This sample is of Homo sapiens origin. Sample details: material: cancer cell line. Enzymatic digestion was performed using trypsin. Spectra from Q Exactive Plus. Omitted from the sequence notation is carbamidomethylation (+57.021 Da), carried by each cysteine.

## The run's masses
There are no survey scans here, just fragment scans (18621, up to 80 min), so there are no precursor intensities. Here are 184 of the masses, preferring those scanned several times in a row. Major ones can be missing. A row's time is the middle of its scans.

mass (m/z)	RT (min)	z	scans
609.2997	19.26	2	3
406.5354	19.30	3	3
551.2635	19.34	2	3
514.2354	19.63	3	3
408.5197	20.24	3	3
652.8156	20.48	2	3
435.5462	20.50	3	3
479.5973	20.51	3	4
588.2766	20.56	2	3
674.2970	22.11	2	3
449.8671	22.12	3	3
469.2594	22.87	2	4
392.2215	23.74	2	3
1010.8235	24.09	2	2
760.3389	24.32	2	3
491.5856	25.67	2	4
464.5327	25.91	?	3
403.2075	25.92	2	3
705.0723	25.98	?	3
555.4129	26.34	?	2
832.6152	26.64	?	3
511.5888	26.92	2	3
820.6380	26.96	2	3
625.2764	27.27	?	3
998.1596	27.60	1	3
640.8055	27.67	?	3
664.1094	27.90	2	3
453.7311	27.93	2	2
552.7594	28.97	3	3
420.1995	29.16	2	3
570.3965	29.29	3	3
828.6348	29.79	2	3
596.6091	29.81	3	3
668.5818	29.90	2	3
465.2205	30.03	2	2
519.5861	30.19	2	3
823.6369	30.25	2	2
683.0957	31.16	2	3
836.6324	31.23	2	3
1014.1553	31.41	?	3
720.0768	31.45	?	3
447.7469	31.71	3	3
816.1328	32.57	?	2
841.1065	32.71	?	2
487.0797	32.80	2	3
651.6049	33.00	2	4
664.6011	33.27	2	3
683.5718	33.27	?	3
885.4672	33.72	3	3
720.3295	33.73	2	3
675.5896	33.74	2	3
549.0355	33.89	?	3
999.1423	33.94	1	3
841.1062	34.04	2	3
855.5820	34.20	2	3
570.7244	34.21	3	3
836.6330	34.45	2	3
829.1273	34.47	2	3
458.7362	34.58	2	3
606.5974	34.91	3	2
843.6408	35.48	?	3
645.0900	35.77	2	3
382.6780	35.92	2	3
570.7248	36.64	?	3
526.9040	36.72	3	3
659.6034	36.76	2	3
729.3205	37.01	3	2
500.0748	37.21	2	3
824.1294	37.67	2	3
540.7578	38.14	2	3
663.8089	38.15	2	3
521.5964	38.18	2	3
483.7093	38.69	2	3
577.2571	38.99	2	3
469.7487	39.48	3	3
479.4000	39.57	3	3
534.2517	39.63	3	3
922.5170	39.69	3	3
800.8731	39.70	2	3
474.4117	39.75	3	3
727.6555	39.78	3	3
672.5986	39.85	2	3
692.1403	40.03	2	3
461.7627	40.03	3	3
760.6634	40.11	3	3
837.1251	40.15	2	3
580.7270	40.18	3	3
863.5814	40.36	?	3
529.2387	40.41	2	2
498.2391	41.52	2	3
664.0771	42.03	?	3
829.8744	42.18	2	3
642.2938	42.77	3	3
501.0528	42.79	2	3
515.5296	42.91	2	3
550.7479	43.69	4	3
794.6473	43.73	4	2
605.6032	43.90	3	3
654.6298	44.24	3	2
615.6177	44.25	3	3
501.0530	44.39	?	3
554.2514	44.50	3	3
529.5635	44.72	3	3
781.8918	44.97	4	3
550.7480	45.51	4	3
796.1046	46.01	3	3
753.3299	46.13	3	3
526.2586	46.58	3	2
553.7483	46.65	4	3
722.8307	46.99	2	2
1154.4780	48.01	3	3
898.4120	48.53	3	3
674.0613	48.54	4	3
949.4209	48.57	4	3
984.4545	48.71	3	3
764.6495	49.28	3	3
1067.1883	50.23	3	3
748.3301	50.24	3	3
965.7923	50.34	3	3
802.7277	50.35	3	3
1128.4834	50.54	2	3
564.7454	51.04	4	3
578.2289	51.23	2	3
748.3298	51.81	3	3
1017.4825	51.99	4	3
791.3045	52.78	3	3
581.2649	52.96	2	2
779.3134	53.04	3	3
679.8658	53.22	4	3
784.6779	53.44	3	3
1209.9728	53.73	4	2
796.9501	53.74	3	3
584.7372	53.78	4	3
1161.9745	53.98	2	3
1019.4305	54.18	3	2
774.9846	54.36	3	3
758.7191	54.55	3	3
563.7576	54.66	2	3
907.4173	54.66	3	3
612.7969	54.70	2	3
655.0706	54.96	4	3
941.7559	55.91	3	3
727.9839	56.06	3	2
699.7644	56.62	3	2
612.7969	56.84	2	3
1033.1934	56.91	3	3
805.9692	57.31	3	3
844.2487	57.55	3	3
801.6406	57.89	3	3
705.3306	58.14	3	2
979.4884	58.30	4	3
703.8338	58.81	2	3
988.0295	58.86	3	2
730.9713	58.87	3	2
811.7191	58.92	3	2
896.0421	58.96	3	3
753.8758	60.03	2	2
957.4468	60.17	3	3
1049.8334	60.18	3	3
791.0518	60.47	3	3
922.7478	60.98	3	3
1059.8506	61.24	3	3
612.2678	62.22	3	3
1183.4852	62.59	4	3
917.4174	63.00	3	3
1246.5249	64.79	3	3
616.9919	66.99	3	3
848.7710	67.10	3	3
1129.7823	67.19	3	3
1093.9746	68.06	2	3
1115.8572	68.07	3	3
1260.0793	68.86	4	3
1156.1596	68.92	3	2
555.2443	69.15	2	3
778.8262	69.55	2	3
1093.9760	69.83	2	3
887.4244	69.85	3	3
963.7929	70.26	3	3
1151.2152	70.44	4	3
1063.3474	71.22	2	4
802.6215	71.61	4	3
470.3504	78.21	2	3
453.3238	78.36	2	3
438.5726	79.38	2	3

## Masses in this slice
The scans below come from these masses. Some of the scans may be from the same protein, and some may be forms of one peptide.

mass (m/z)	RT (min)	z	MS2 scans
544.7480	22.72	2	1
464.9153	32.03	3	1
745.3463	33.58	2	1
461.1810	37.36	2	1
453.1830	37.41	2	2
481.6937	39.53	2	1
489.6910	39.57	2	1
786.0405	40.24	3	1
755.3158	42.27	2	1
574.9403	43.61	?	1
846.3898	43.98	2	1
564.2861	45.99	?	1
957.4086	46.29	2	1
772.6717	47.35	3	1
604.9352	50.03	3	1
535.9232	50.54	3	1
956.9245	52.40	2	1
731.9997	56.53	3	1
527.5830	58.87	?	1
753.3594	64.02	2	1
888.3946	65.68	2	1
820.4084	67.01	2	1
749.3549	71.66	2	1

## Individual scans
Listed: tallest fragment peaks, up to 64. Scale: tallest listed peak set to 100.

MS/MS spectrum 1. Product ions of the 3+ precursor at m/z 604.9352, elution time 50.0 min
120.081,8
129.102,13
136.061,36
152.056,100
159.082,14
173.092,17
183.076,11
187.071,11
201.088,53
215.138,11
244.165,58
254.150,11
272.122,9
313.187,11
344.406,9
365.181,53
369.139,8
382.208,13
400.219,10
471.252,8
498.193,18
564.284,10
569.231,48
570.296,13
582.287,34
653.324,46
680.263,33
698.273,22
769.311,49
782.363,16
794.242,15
Top candidate: ASLGSLEGEAEAEASS(ph)PK
Confidence: probable
Assignments: [(129.102, "y1-18"), (244.165, "y2"), (254.150, "b3-18"), (272.122, "int AEA"), (313.187, "y3-98"), (400.219, "y4-98"), (471.252, "y5-98"), (498.193, "y4"), (569.231, "y5"), (680.263, "y6-18"), (698.273, "y6"), (769.311, "y7")]

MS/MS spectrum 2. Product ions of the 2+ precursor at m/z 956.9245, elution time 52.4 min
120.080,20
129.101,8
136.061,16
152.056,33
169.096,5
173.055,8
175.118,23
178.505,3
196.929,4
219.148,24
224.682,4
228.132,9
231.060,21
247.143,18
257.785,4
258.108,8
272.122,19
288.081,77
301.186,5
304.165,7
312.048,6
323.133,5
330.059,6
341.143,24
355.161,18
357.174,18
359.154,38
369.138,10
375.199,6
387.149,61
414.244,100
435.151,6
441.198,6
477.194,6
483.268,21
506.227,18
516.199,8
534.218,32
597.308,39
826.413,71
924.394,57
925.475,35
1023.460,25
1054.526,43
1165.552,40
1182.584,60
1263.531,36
Top candidate: DDGVFVQEVTQNS(ph)PAAR
Confidence: secure
Assignments: [(120.080, "imm(F)"), (169.096, "int PA"), (173.055, "int DG"), (175.118, "y1"), (219.148, "int VF-28"), (228.132, "int VQ"), (231.060, "b2"), (247.143, "int VF"), (258.108, "int QE"), (272.122, "int DGV"), (288.081, "b3"), (304.165, "int GVF"), (357.174, "int VQE"), (359.154, "a4"), (369.138, "b4-18"), (375.199, "int FVQ"), (387.149, "b4"), (414.244, "y4"), (483.268, "y5-98"), (534.218, "b5"), (597.308, "y6-98"), (826.413, "y8-98"), (924.394, "y8"), (925.475, "y9-98"), (1023.460, "y9"), (1054.526, "y10-98"), (1182.584, "y11-98"), (1263.531, "y11-17")]

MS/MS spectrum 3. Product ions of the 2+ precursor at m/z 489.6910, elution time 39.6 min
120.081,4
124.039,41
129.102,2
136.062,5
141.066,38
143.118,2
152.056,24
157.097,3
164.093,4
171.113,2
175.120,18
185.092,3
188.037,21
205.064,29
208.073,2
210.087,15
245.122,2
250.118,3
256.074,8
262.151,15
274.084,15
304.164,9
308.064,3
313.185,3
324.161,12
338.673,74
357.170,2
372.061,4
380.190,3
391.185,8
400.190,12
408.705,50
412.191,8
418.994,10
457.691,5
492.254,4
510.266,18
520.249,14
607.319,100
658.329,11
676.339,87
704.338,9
Top candidate: GM(ox)S(ph)PTFSR
Confidence: secure
Assignments: [(120.081, "imm(F)"), (141.066, "b2-64"), (175.120, "y1"), (205.064, "b2"), (245.122, "y2-17"), (262.151, "y2"), (274.084, "b3-98"), (304.164, "y5^2"), (308.064, "b3-64"), (338.673, "y6-98^2"), (372.061, "b3"), (412.191, "y7-98^2"), (457.691, "parent-64^2"), (492.254, "y4-18"), (510.266, "y4"), (607.319, "y5"), (676.339, "y6-98")]

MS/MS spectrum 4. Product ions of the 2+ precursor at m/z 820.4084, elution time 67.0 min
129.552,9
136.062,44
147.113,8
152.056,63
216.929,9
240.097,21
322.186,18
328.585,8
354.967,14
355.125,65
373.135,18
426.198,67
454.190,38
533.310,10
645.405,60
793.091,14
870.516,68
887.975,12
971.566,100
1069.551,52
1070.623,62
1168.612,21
Top candidate: EQDVVTGVS(ph)PLLFR
Confidence: probable
Assignments: [(240.097, "b2-18"), (322.186, "y2"), (355.125, "b3-18"), (373.135, "b3"), (454.190, "b4-18"), (645.405, "y5"), (870.516, "y8-98"), (971.566, "y9-98"), (1069.551, "y9"), (1070.623, "y10-98"), (1168.612, "y10")]

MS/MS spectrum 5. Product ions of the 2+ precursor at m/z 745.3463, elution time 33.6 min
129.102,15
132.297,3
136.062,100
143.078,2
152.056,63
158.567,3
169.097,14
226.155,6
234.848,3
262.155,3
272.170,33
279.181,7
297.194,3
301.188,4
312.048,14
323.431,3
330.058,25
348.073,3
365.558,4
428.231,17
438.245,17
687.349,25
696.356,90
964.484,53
Top candidate: KPAMPQDSVPS(ph)PR
Confidence: favoured
Assignments: [(169.097, "int PA"), (226.155, "b2"), (272.170, "y2"), (279.181, "b3-18"), (297.194, "b3"), (428.231, "b4"), (438.245, "y4-98"), (696.356, "parent-98^2"), (964.484, "y9-98")]

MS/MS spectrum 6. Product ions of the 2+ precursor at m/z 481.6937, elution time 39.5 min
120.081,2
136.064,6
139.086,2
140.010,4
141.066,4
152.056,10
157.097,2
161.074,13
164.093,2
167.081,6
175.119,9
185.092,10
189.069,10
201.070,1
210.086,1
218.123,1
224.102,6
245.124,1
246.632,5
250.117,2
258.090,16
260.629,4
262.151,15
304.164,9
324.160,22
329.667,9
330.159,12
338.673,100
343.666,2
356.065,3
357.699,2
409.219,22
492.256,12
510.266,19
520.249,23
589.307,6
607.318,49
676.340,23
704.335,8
Compared with scan 3, this peptide measures about 15.99 Da lighter. The peaks in common include that scan's y1, y2, y4, y5 and y5^2. Moved by the same mass: that scan's b2 to 189.069, b3 to 356.065.
Top candidate: GMS(ph)PTFSR
Confidence: secure
Assignments: [(120.081, "imm(F)"), (161.074, "a2"), (175.119, "y1"), (189.069, "b2"), (245.124, "y2-17"), (246.632, "y4-18^2"), (258.090, "b3-98"), (262.151, "y2"), (304.164, "y5^2"), (338.673, "y6-98^2"), (356.065, "b3"), (409.219, "y3"), (492.256, "y4-18"), (510.266, "y4"), (589.307, "y5-18"), (607.318, "y5"), (676.340, "y6-98")]

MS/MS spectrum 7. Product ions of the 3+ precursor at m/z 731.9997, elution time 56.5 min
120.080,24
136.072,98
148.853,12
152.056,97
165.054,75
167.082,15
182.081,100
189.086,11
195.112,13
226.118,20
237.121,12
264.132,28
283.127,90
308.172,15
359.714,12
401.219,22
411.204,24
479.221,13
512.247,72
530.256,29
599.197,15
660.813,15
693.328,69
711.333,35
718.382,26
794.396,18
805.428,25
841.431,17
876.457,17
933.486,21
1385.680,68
Top candidate: LGHPEALSAGTGS(ph)PQPPSFTY
Confidence: probable
Alternative assignments: LGHPEALSAGT(ph)GSPQPPSFTY [outside chance]
Assignments (best match): [(120.080, "imm(F)"), (182.081, "y1"), (195.112, "int PP"), (226.118, "int PQ"), (283.127, "y2"), (308.172, "b3"), (530.256, "int PPSFT"), (693.328, "y6-18"), (711.333, "y6"), (718.382, "b7"), (805.428, "b8"), (876.457, "b9"), (933.486, "b10"), (1385.680, "b15-98")]

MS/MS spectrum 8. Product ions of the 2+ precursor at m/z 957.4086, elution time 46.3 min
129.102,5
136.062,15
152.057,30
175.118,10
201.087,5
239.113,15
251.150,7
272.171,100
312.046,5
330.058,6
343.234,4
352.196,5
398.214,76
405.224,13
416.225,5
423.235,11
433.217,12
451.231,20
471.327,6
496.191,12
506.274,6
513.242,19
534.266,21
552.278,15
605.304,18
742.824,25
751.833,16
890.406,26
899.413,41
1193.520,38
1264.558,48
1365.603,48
Top candidate: EALHTAGYEMSLN(deam)GS(ph)PR
Confidence: favoured
Assignments: [(175.118, "y1"), (201.087, "b2"), (239.113, "int HT"), (251.150, "int LH"), (272.171, "y2"), (352.196, "int LHT"), (398.214, "y4-98"), (423.235, "a4"), (433.217, "b4-18"), (451.231, "b4"), (496.191, "y4"), (513.242, "y5-98"), (534.266, "b5-18"), (552.278, "b5"), (605.304, "b6-18"), (751.833, "y14-98^2"), (1193.520, "y11-98"), (1264.558, "y12-98"), (1365.603, "y13-98")]

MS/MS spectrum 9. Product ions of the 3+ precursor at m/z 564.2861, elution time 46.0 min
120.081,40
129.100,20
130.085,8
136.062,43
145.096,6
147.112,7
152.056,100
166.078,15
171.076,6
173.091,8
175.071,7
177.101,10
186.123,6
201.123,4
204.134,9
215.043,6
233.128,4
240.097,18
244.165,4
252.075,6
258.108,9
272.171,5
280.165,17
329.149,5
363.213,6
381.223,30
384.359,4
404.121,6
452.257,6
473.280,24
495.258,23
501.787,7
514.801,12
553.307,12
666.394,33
Top candidate: SSTAISTS(ph)PLLTAPHK
Confidence: probable
Assignments: [(130.085, "y1-17"), (147.112, "y1"), (175.071, "b2"), (258.108, "b3-18"), (329.149, "b4-18"), (363.213, "y3-18"), (381.223, "y3"), (452.257, "y4"), (473.280, "y9-98^2"), (553.307, "y5"), (666.394, "y6")]

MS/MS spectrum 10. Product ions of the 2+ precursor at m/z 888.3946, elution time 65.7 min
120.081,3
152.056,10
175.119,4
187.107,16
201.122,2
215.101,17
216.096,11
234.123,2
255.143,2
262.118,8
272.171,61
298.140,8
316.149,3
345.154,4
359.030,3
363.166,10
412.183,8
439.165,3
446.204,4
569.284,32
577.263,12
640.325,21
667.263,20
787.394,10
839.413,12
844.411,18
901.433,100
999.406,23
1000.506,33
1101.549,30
Top candidate: DVTNFTVGGFAPMS(ph)PR
Confidence: secure
Assignments: [(120.081, "imm(F)"), (175.119, "y1"), (187.107, "a2"), (201.122, "int VT"), (215.101, "b2"), (216.096, "int TN"), (234.123, "int NF-28"), (255.143, "y2-17"), (262.118, "int NF"), (272.171, "y2"), (298.140, "b3-18"), (316.149, "b3"), (345.154, "int TNF-18"), (363.166, "int TNF"), (412.183, "b4-18"), (439.165, "y3"), (569.284, "y5-98"), (577.263, "b5"), (640.325, "y6-98"), (667.263, "y5"), (787.394, "y7-98"), (839.413, "parent-98^2"), (844.411, "y8-98"), (901.433, "y9-98"), (999.406, "y9"), (1000.506, "y10-98"), (1101.549, "y11-98")]

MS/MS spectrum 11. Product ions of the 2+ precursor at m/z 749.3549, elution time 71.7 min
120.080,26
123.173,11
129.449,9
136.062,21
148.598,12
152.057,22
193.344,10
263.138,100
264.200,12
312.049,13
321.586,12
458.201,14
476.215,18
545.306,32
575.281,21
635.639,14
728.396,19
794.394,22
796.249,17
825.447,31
Top candidate: VSS(ph)GYVPPPVATPF
Confidence: uncertain
Alternative assignments: VS(ph)SGYVPPPVATPF [uncertain]
Assignments (best match): [(120.080, "imm(F)"), (263.138, "y2"), (476.215, "b5-98"), (575.281, "b6-98"), (728.396, "y7"), (825.447, "y8")]

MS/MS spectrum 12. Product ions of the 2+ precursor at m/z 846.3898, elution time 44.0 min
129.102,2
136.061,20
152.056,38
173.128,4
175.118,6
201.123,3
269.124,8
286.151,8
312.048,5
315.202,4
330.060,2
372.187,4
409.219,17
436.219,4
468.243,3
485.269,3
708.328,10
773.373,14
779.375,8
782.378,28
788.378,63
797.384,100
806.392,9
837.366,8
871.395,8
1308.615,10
Top candidate: unassigned

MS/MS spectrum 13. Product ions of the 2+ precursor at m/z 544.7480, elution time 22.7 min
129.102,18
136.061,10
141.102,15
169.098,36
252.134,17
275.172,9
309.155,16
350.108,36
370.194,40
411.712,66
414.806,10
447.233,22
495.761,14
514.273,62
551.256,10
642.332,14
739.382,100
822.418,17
Top candidate: PAT(ph)PQGGGAPR
Confidence: probable
Assignments: [(141.102, "a2"), (169.098, "b2"), (252.134, "b3-98"), (350.108, "b3"), (370.194, "y8^2"), (411.712, "y9-98^2"), (447.233, "y10-98^2"), (495.761, "parent-98^2"), (514.273, "y6"), (642.332, "y7"), (739.382, "y8"), (822.418, "y9-98")]

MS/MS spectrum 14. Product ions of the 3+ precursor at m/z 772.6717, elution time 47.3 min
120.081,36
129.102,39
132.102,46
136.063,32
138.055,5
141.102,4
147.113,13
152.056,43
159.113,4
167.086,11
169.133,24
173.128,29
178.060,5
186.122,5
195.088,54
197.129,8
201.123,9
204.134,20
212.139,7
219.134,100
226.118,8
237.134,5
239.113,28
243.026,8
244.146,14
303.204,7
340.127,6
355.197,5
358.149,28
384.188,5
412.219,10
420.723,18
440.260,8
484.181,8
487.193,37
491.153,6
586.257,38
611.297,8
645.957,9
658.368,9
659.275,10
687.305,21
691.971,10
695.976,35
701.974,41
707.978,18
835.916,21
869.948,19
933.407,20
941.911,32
Top candidate: GHYEVTGSDDETGKLQGS(ph)GVSL
Confidence: uncertain
Alternative assignments: GHYEVTGS(ph)DDETGKLQGSGVSL [outside chance]; GHYEVTGSDDET(ph)GKLQGSGVSL [outside chance]
Assignments (best match): [(132.102, "y1"), (195.088, "b2"), (201.123, "y2-18"), (219.134, "y2"), (358.149, "b3"), (487.193, "b4"), (586.257, "b5"), (687.305, "b6"), (707.978, "y20^3")]

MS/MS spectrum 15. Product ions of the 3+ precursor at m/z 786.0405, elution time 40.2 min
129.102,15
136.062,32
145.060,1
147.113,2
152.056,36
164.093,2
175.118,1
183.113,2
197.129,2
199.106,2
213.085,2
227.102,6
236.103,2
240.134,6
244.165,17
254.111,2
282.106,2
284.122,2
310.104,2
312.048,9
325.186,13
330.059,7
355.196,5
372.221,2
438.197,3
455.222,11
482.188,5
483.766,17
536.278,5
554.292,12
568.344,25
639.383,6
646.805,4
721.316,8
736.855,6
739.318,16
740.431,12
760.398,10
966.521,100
Top candidate: GSIS(ph)PDAEPNDKVPETAPVQPK
Confidence: probable
Assignments: [(129.102, "y1-18"), (145.060, "b2"), (147.113, "y1"), (197.129, "int VP"), (199.106, "int EP-28"), (213.085, "int PD"), (227.102, "int EP"), (240.134, "b3-18"), (244.165, "y2"), (284.122, "int PDA"), (325.186, "int PVQ"), (355.196, "y3-17"), (372.221, "y3"), (455.222, "int PNDK"), (483.766, "y9^2"), (554.292, "int PNDKV"), (568.344, "y5"), (639.383, "y6"), (646.805, "b13-98^2"), (739.318, "b8-98"), (740.431, "y7"), (760.398, "y14^2"), (966.521, "y9")]

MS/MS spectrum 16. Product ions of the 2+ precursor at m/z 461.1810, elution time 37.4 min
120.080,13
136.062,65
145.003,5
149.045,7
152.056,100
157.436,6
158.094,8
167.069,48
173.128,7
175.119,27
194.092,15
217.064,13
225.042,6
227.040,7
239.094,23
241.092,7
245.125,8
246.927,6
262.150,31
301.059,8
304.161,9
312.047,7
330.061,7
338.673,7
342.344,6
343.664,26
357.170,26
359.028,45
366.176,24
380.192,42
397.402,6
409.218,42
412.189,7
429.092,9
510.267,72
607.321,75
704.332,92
Relative to scan 3, the neutral mass is about 57.02 Da lighter. The peaks in common include scan 3's y1, y2, y4, y5 and y5^2.
Top candidate: M(ox)S(ph)PTFSR
Confidence: secure
Assignments: [(120.080, "imm(F)"), (158.094, "y1-17"), (175.119, "y1"), (217.064, "b2-98"), (245.125, "y2-17"), (262.150, "y2"), (304.161, "y5^2"), (338.673, "y6-98^2"), (409.218, "y3"), (412.189, "parent-98^2"), (510.267, "y4"), (607.321, "y5")]

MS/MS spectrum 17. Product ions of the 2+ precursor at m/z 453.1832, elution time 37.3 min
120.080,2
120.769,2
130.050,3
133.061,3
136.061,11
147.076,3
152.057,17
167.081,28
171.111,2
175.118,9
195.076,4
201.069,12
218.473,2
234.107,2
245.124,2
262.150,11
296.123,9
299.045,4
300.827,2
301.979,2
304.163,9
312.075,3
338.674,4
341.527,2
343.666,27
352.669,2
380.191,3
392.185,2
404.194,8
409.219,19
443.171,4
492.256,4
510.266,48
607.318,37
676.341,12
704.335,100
Compared with scan 16, this peptide measures about 16.00 Da lighter. The peaks in common include scan 16's y1, y2, y3, y4, y5 and y5^2.
Top candidate: MS(ph)PTFSR
Confidence: secure
Assignments: [(120.080, "imm(F)"), (175.118, "y1"), (201.069, "b2-98"), (245.124, "y2-17"), (262.150, "y2"), (299.045, "b2"), (304.163, "y5^2"), (338.674, "y6-98^2"), (404.194, "parent-98^2"), (409.219, "y3"), (492.256, "y4-18"), (510.266, "y4"), (607.318, "y5"), (676.341, "y6-98")]

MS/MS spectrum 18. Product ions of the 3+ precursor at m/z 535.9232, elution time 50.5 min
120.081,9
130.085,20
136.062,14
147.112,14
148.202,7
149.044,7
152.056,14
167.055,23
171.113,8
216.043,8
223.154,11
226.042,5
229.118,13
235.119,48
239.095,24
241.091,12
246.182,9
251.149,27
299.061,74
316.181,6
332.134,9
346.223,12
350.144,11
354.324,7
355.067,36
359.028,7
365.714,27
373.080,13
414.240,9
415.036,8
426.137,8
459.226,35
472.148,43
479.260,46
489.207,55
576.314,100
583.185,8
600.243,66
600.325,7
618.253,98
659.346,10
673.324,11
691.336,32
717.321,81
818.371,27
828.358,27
Top candidate: DPHLLDPTVEY(ph)VK
Confidence: secure
Assignments: [(130.085, "y1-17"), (147.112, "y1"), (216.043, "imm(Y(ph))"), (223.154, "int HL-28"), (229.118, "int LD"), (235.119, "int PH"), (246.182, "y2"), (251.149, "int HL"), (332.134, "b3-18"), (350.144, "b3"), (355.067, "int EY(ph)-18"), (373.080, "int EY(ph)"), (472.148, "int VEY(ph)"), (479.260, "int HLLD"), (489.207, "y3"), (576.314, "b5"), (600.243, "y4-18"), (618.253, "y4"), (673.324, "b6-18"), (691.336, "b6"), (717.321, "y5"), (818.371, "y6")]

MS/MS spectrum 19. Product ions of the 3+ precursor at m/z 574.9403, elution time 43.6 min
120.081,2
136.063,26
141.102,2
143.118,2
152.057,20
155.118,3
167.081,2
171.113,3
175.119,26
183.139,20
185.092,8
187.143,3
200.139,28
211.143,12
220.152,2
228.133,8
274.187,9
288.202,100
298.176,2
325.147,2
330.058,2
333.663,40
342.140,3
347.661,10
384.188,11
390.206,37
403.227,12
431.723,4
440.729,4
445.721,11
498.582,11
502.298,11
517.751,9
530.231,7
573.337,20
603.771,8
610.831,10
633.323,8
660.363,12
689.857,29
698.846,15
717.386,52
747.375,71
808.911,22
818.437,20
Top candidate: LPSGSGAAS(ph)PTGSAVDIR
Confidence: probable
Alternative assignments: LPSGS(ph)GAASPTGSAVDIR [outside chance]
Assignments (best match): [(175.119, "y1"), (211.143, "b2"), (288.202, "y2"), (298.176, "b3"), (403.227, "y3"), (502.298, "y4"), (573.337, "y5"), (603.771, "y12-18^2"), (660.363, "y6"), (717.386, "y7"), (818.437, "y8")]

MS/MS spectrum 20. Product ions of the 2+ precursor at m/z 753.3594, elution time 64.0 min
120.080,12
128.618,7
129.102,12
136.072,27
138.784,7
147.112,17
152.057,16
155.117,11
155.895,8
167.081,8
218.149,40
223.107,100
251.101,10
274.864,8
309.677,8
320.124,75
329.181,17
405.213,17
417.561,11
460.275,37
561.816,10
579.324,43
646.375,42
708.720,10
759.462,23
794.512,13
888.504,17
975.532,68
Top candidate: no confident match

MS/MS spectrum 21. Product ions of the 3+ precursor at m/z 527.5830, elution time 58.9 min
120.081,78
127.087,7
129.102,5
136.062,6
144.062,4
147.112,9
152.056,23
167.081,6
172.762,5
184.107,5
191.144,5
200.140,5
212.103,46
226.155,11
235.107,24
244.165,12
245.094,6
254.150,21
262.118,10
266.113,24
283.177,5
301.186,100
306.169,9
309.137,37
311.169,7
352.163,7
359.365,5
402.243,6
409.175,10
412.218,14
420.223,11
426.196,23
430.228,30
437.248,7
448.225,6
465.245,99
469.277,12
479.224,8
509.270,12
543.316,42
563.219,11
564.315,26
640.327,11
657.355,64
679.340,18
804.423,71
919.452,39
Top candidate: IS(ph)APNVDFNLEGPK
Confidence: secure
Assignments: [(120.081, "imm(F)"), (129.102, "y1-18"), (147.112, "y1"), (184.107, "int PN-28"), (212.103, "int PN"), (226.155, "y2-18"), (244.165, "y2"), (254.150, "b3-98"), (262.118, "int FN"), (283.177, "y3-18"), (301.186, "y3"), (311.169, "int PNV"), (412.218, "y4-18"), (426.196, "int PNVD"), (430.228, "y4"), (465.245, "b5-98"), (543.316, "y5"), (563.219, "b5"), (564.315, "b6-98"), (640.327, "y6-17"), (657.355, "y6"), (679.340, "b7-98"), (804.423, "y7"), (919.452, "y8")]

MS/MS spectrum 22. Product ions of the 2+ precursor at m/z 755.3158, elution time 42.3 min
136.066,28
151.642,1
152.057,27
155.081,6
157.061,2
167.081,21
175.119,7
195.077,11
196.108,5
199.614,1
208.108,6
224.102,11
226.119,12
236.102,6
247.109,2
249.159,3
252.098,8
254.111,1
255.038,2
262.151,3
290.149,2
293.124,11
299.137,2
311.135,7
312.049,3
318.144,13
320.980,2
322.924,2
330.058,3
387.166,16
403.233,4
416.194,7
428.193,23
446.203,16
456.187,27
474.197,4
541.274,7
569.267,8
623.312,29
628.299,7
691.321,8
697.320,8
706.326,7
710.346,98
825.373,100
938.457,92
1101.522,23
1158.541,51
Top candidate: SS(ph)PGYIDSPTYSR
Confidence: favoured
Alternative assignments: S(ph)SPGYIDSPTYSR [outside chance]
Assignments (best match): [(155.081, "int PG"), (157.061, "b2-98"), (175.119, "y1"), (254.111, "b3-98"), (255.038, "b2"), (262.151, "y2"), (311.135, "b4-98"), (318.144, "int PGY"), (474.197, "b5-98"), (623.312, "y5"), (628.299, "y11^2"), (706.326, "parent-98^2"), (710.346, "y6"), (825.373, "y7"), (938.457, "y8"), (1101.522, "y9"), (1158.541, "y10")]

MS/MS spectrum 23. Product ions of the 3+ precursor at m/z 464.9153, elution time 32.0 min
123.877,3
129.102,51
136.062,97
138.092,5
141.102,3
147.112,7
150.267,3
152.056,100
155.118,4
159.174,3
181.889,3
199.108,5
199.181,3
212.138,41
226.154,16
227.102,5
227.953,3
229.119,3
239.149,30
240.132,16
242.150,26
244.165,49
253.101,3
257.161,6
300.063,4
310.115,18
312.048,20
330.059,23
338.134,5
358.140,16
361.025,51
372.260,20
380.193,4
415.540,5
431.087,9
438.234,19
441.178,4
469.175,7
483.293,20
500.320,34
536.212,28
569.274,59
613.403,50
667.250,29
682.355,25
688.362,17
Top candidate: KT(ph)PEMIIQKPK
Confidence: secure
Assignments: [(129.102, "y1-18"), (147.112, "y1"), (199.108, "int PE-28"), (212.138, "b2-98"), (226.154, "y2-18"), (227.102, "int PE"), (242.150, "y4-17^2"), (244.165, "y2"), (257.161, "int QK"), (310.115, "b2"), (358.140, "int PEM"), (372.260, "y3"), (438.234, "b4-98"), (483.293, "y4-17"), (500.320, "y4"), (536.212, "b4"), (569.274, "b5-98"), (613.403, "y5"), (667.250, "b5"), (682.355, "b6-98")]

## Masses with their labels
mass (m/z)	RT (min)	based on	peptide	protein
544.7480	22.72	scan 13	PAT(ph)PQGGGAPR	-
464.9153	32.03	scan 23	KT(ph)PEMIIQKPK	AHNAK
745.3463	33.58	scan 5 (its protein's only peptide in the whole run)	KPAMPQDSVPS(ph)PR (uncertain)	ACLY, if the peptide is right (rests on one peptide)
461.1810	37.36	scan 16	M(ox)S(ph)PTFSR	ABLIM3
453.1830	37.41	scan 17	MS(ph)PTFSR	ABLIM3
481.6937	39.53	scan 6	GMS(ph)PTFSR	ABLIM3
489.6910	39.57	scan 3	GM(ox)S(ph)PTFSR	ABLIM3
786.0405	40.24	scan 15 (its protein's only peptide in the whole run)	GSIS(ph)PDAEPNDKVPETAPVQPK	FHOD3 (rests on one peptide)
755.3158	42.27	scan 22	SS(ph)PGYIDSPTYSR (site uncertain)	ABLIM3
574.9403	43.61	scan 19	LPSGSGAAS(ph)PTGSAVDIR (site uncertain)	AHNAK
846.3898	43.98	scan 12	not assigned	-
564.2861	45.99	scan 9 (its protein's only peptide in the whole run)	SSTAISTS(ph)PLLTAPHK	CREB3L1 (rests on one peptide)
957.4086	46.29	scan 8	EALHTAGYEMSLN(deam)GS(ph)PR (uncertain)	ABLIM3, if the peptide is right
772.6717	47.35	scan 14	GHYEVTGSDDETGKLQGS(ph)GVSL (site uncertain)	AHNAK
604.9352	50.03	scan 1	ASLGSLEGEAEAEASS(ph)PK	AHNAK
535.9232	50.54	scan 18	DPHLLDPTVEY(ph)VK	BCAR3
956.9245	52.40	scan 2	DDGVFVQEVTQNS(ph)PAAR	AHNAK
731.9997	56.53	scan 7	LGHPEALSAGTGS(ph)PQPPSFTY (site uncertain)	ZYX
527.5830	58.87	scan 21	IS(ph)APNVDFNLEGPK	AHNAK
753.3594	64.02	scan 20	not assigned	-
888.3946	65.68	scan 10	DVTNFTVGGFAPMS(ph)PR	SUPT5H
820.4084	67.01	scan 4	EQDVVTGVS(ph)PLLFR	MAST2
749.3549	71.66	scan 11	VSS(ph)GYVPPPVATPF (site uncertain)	ZYX

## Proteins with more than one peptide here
- Scans 1, 2, 14, 19, 21 and 23: 6 peptides of Neuroblast differentiation-associated protein AHNAK (AHNAK, Q09666). These scans cover residues 29-45, 208-225, 489-499, 5447-5460, 5748-5765 and 5834-5855 of its 5890 residues.
- Scans 3, 6, 16, 17 and 22: 3 peptides of Actin-binding LIM protein 3 (ABLIM3, O94929). These scans cover residues 372-384 and 386-393 of its 683 residues. Scan 8 may belong here too.
- Scans 7 and 11: 2 peptides of Zyxin (ZYX, Q15942). These scans cover residues 168-181 and 296-316 of its 572 residues.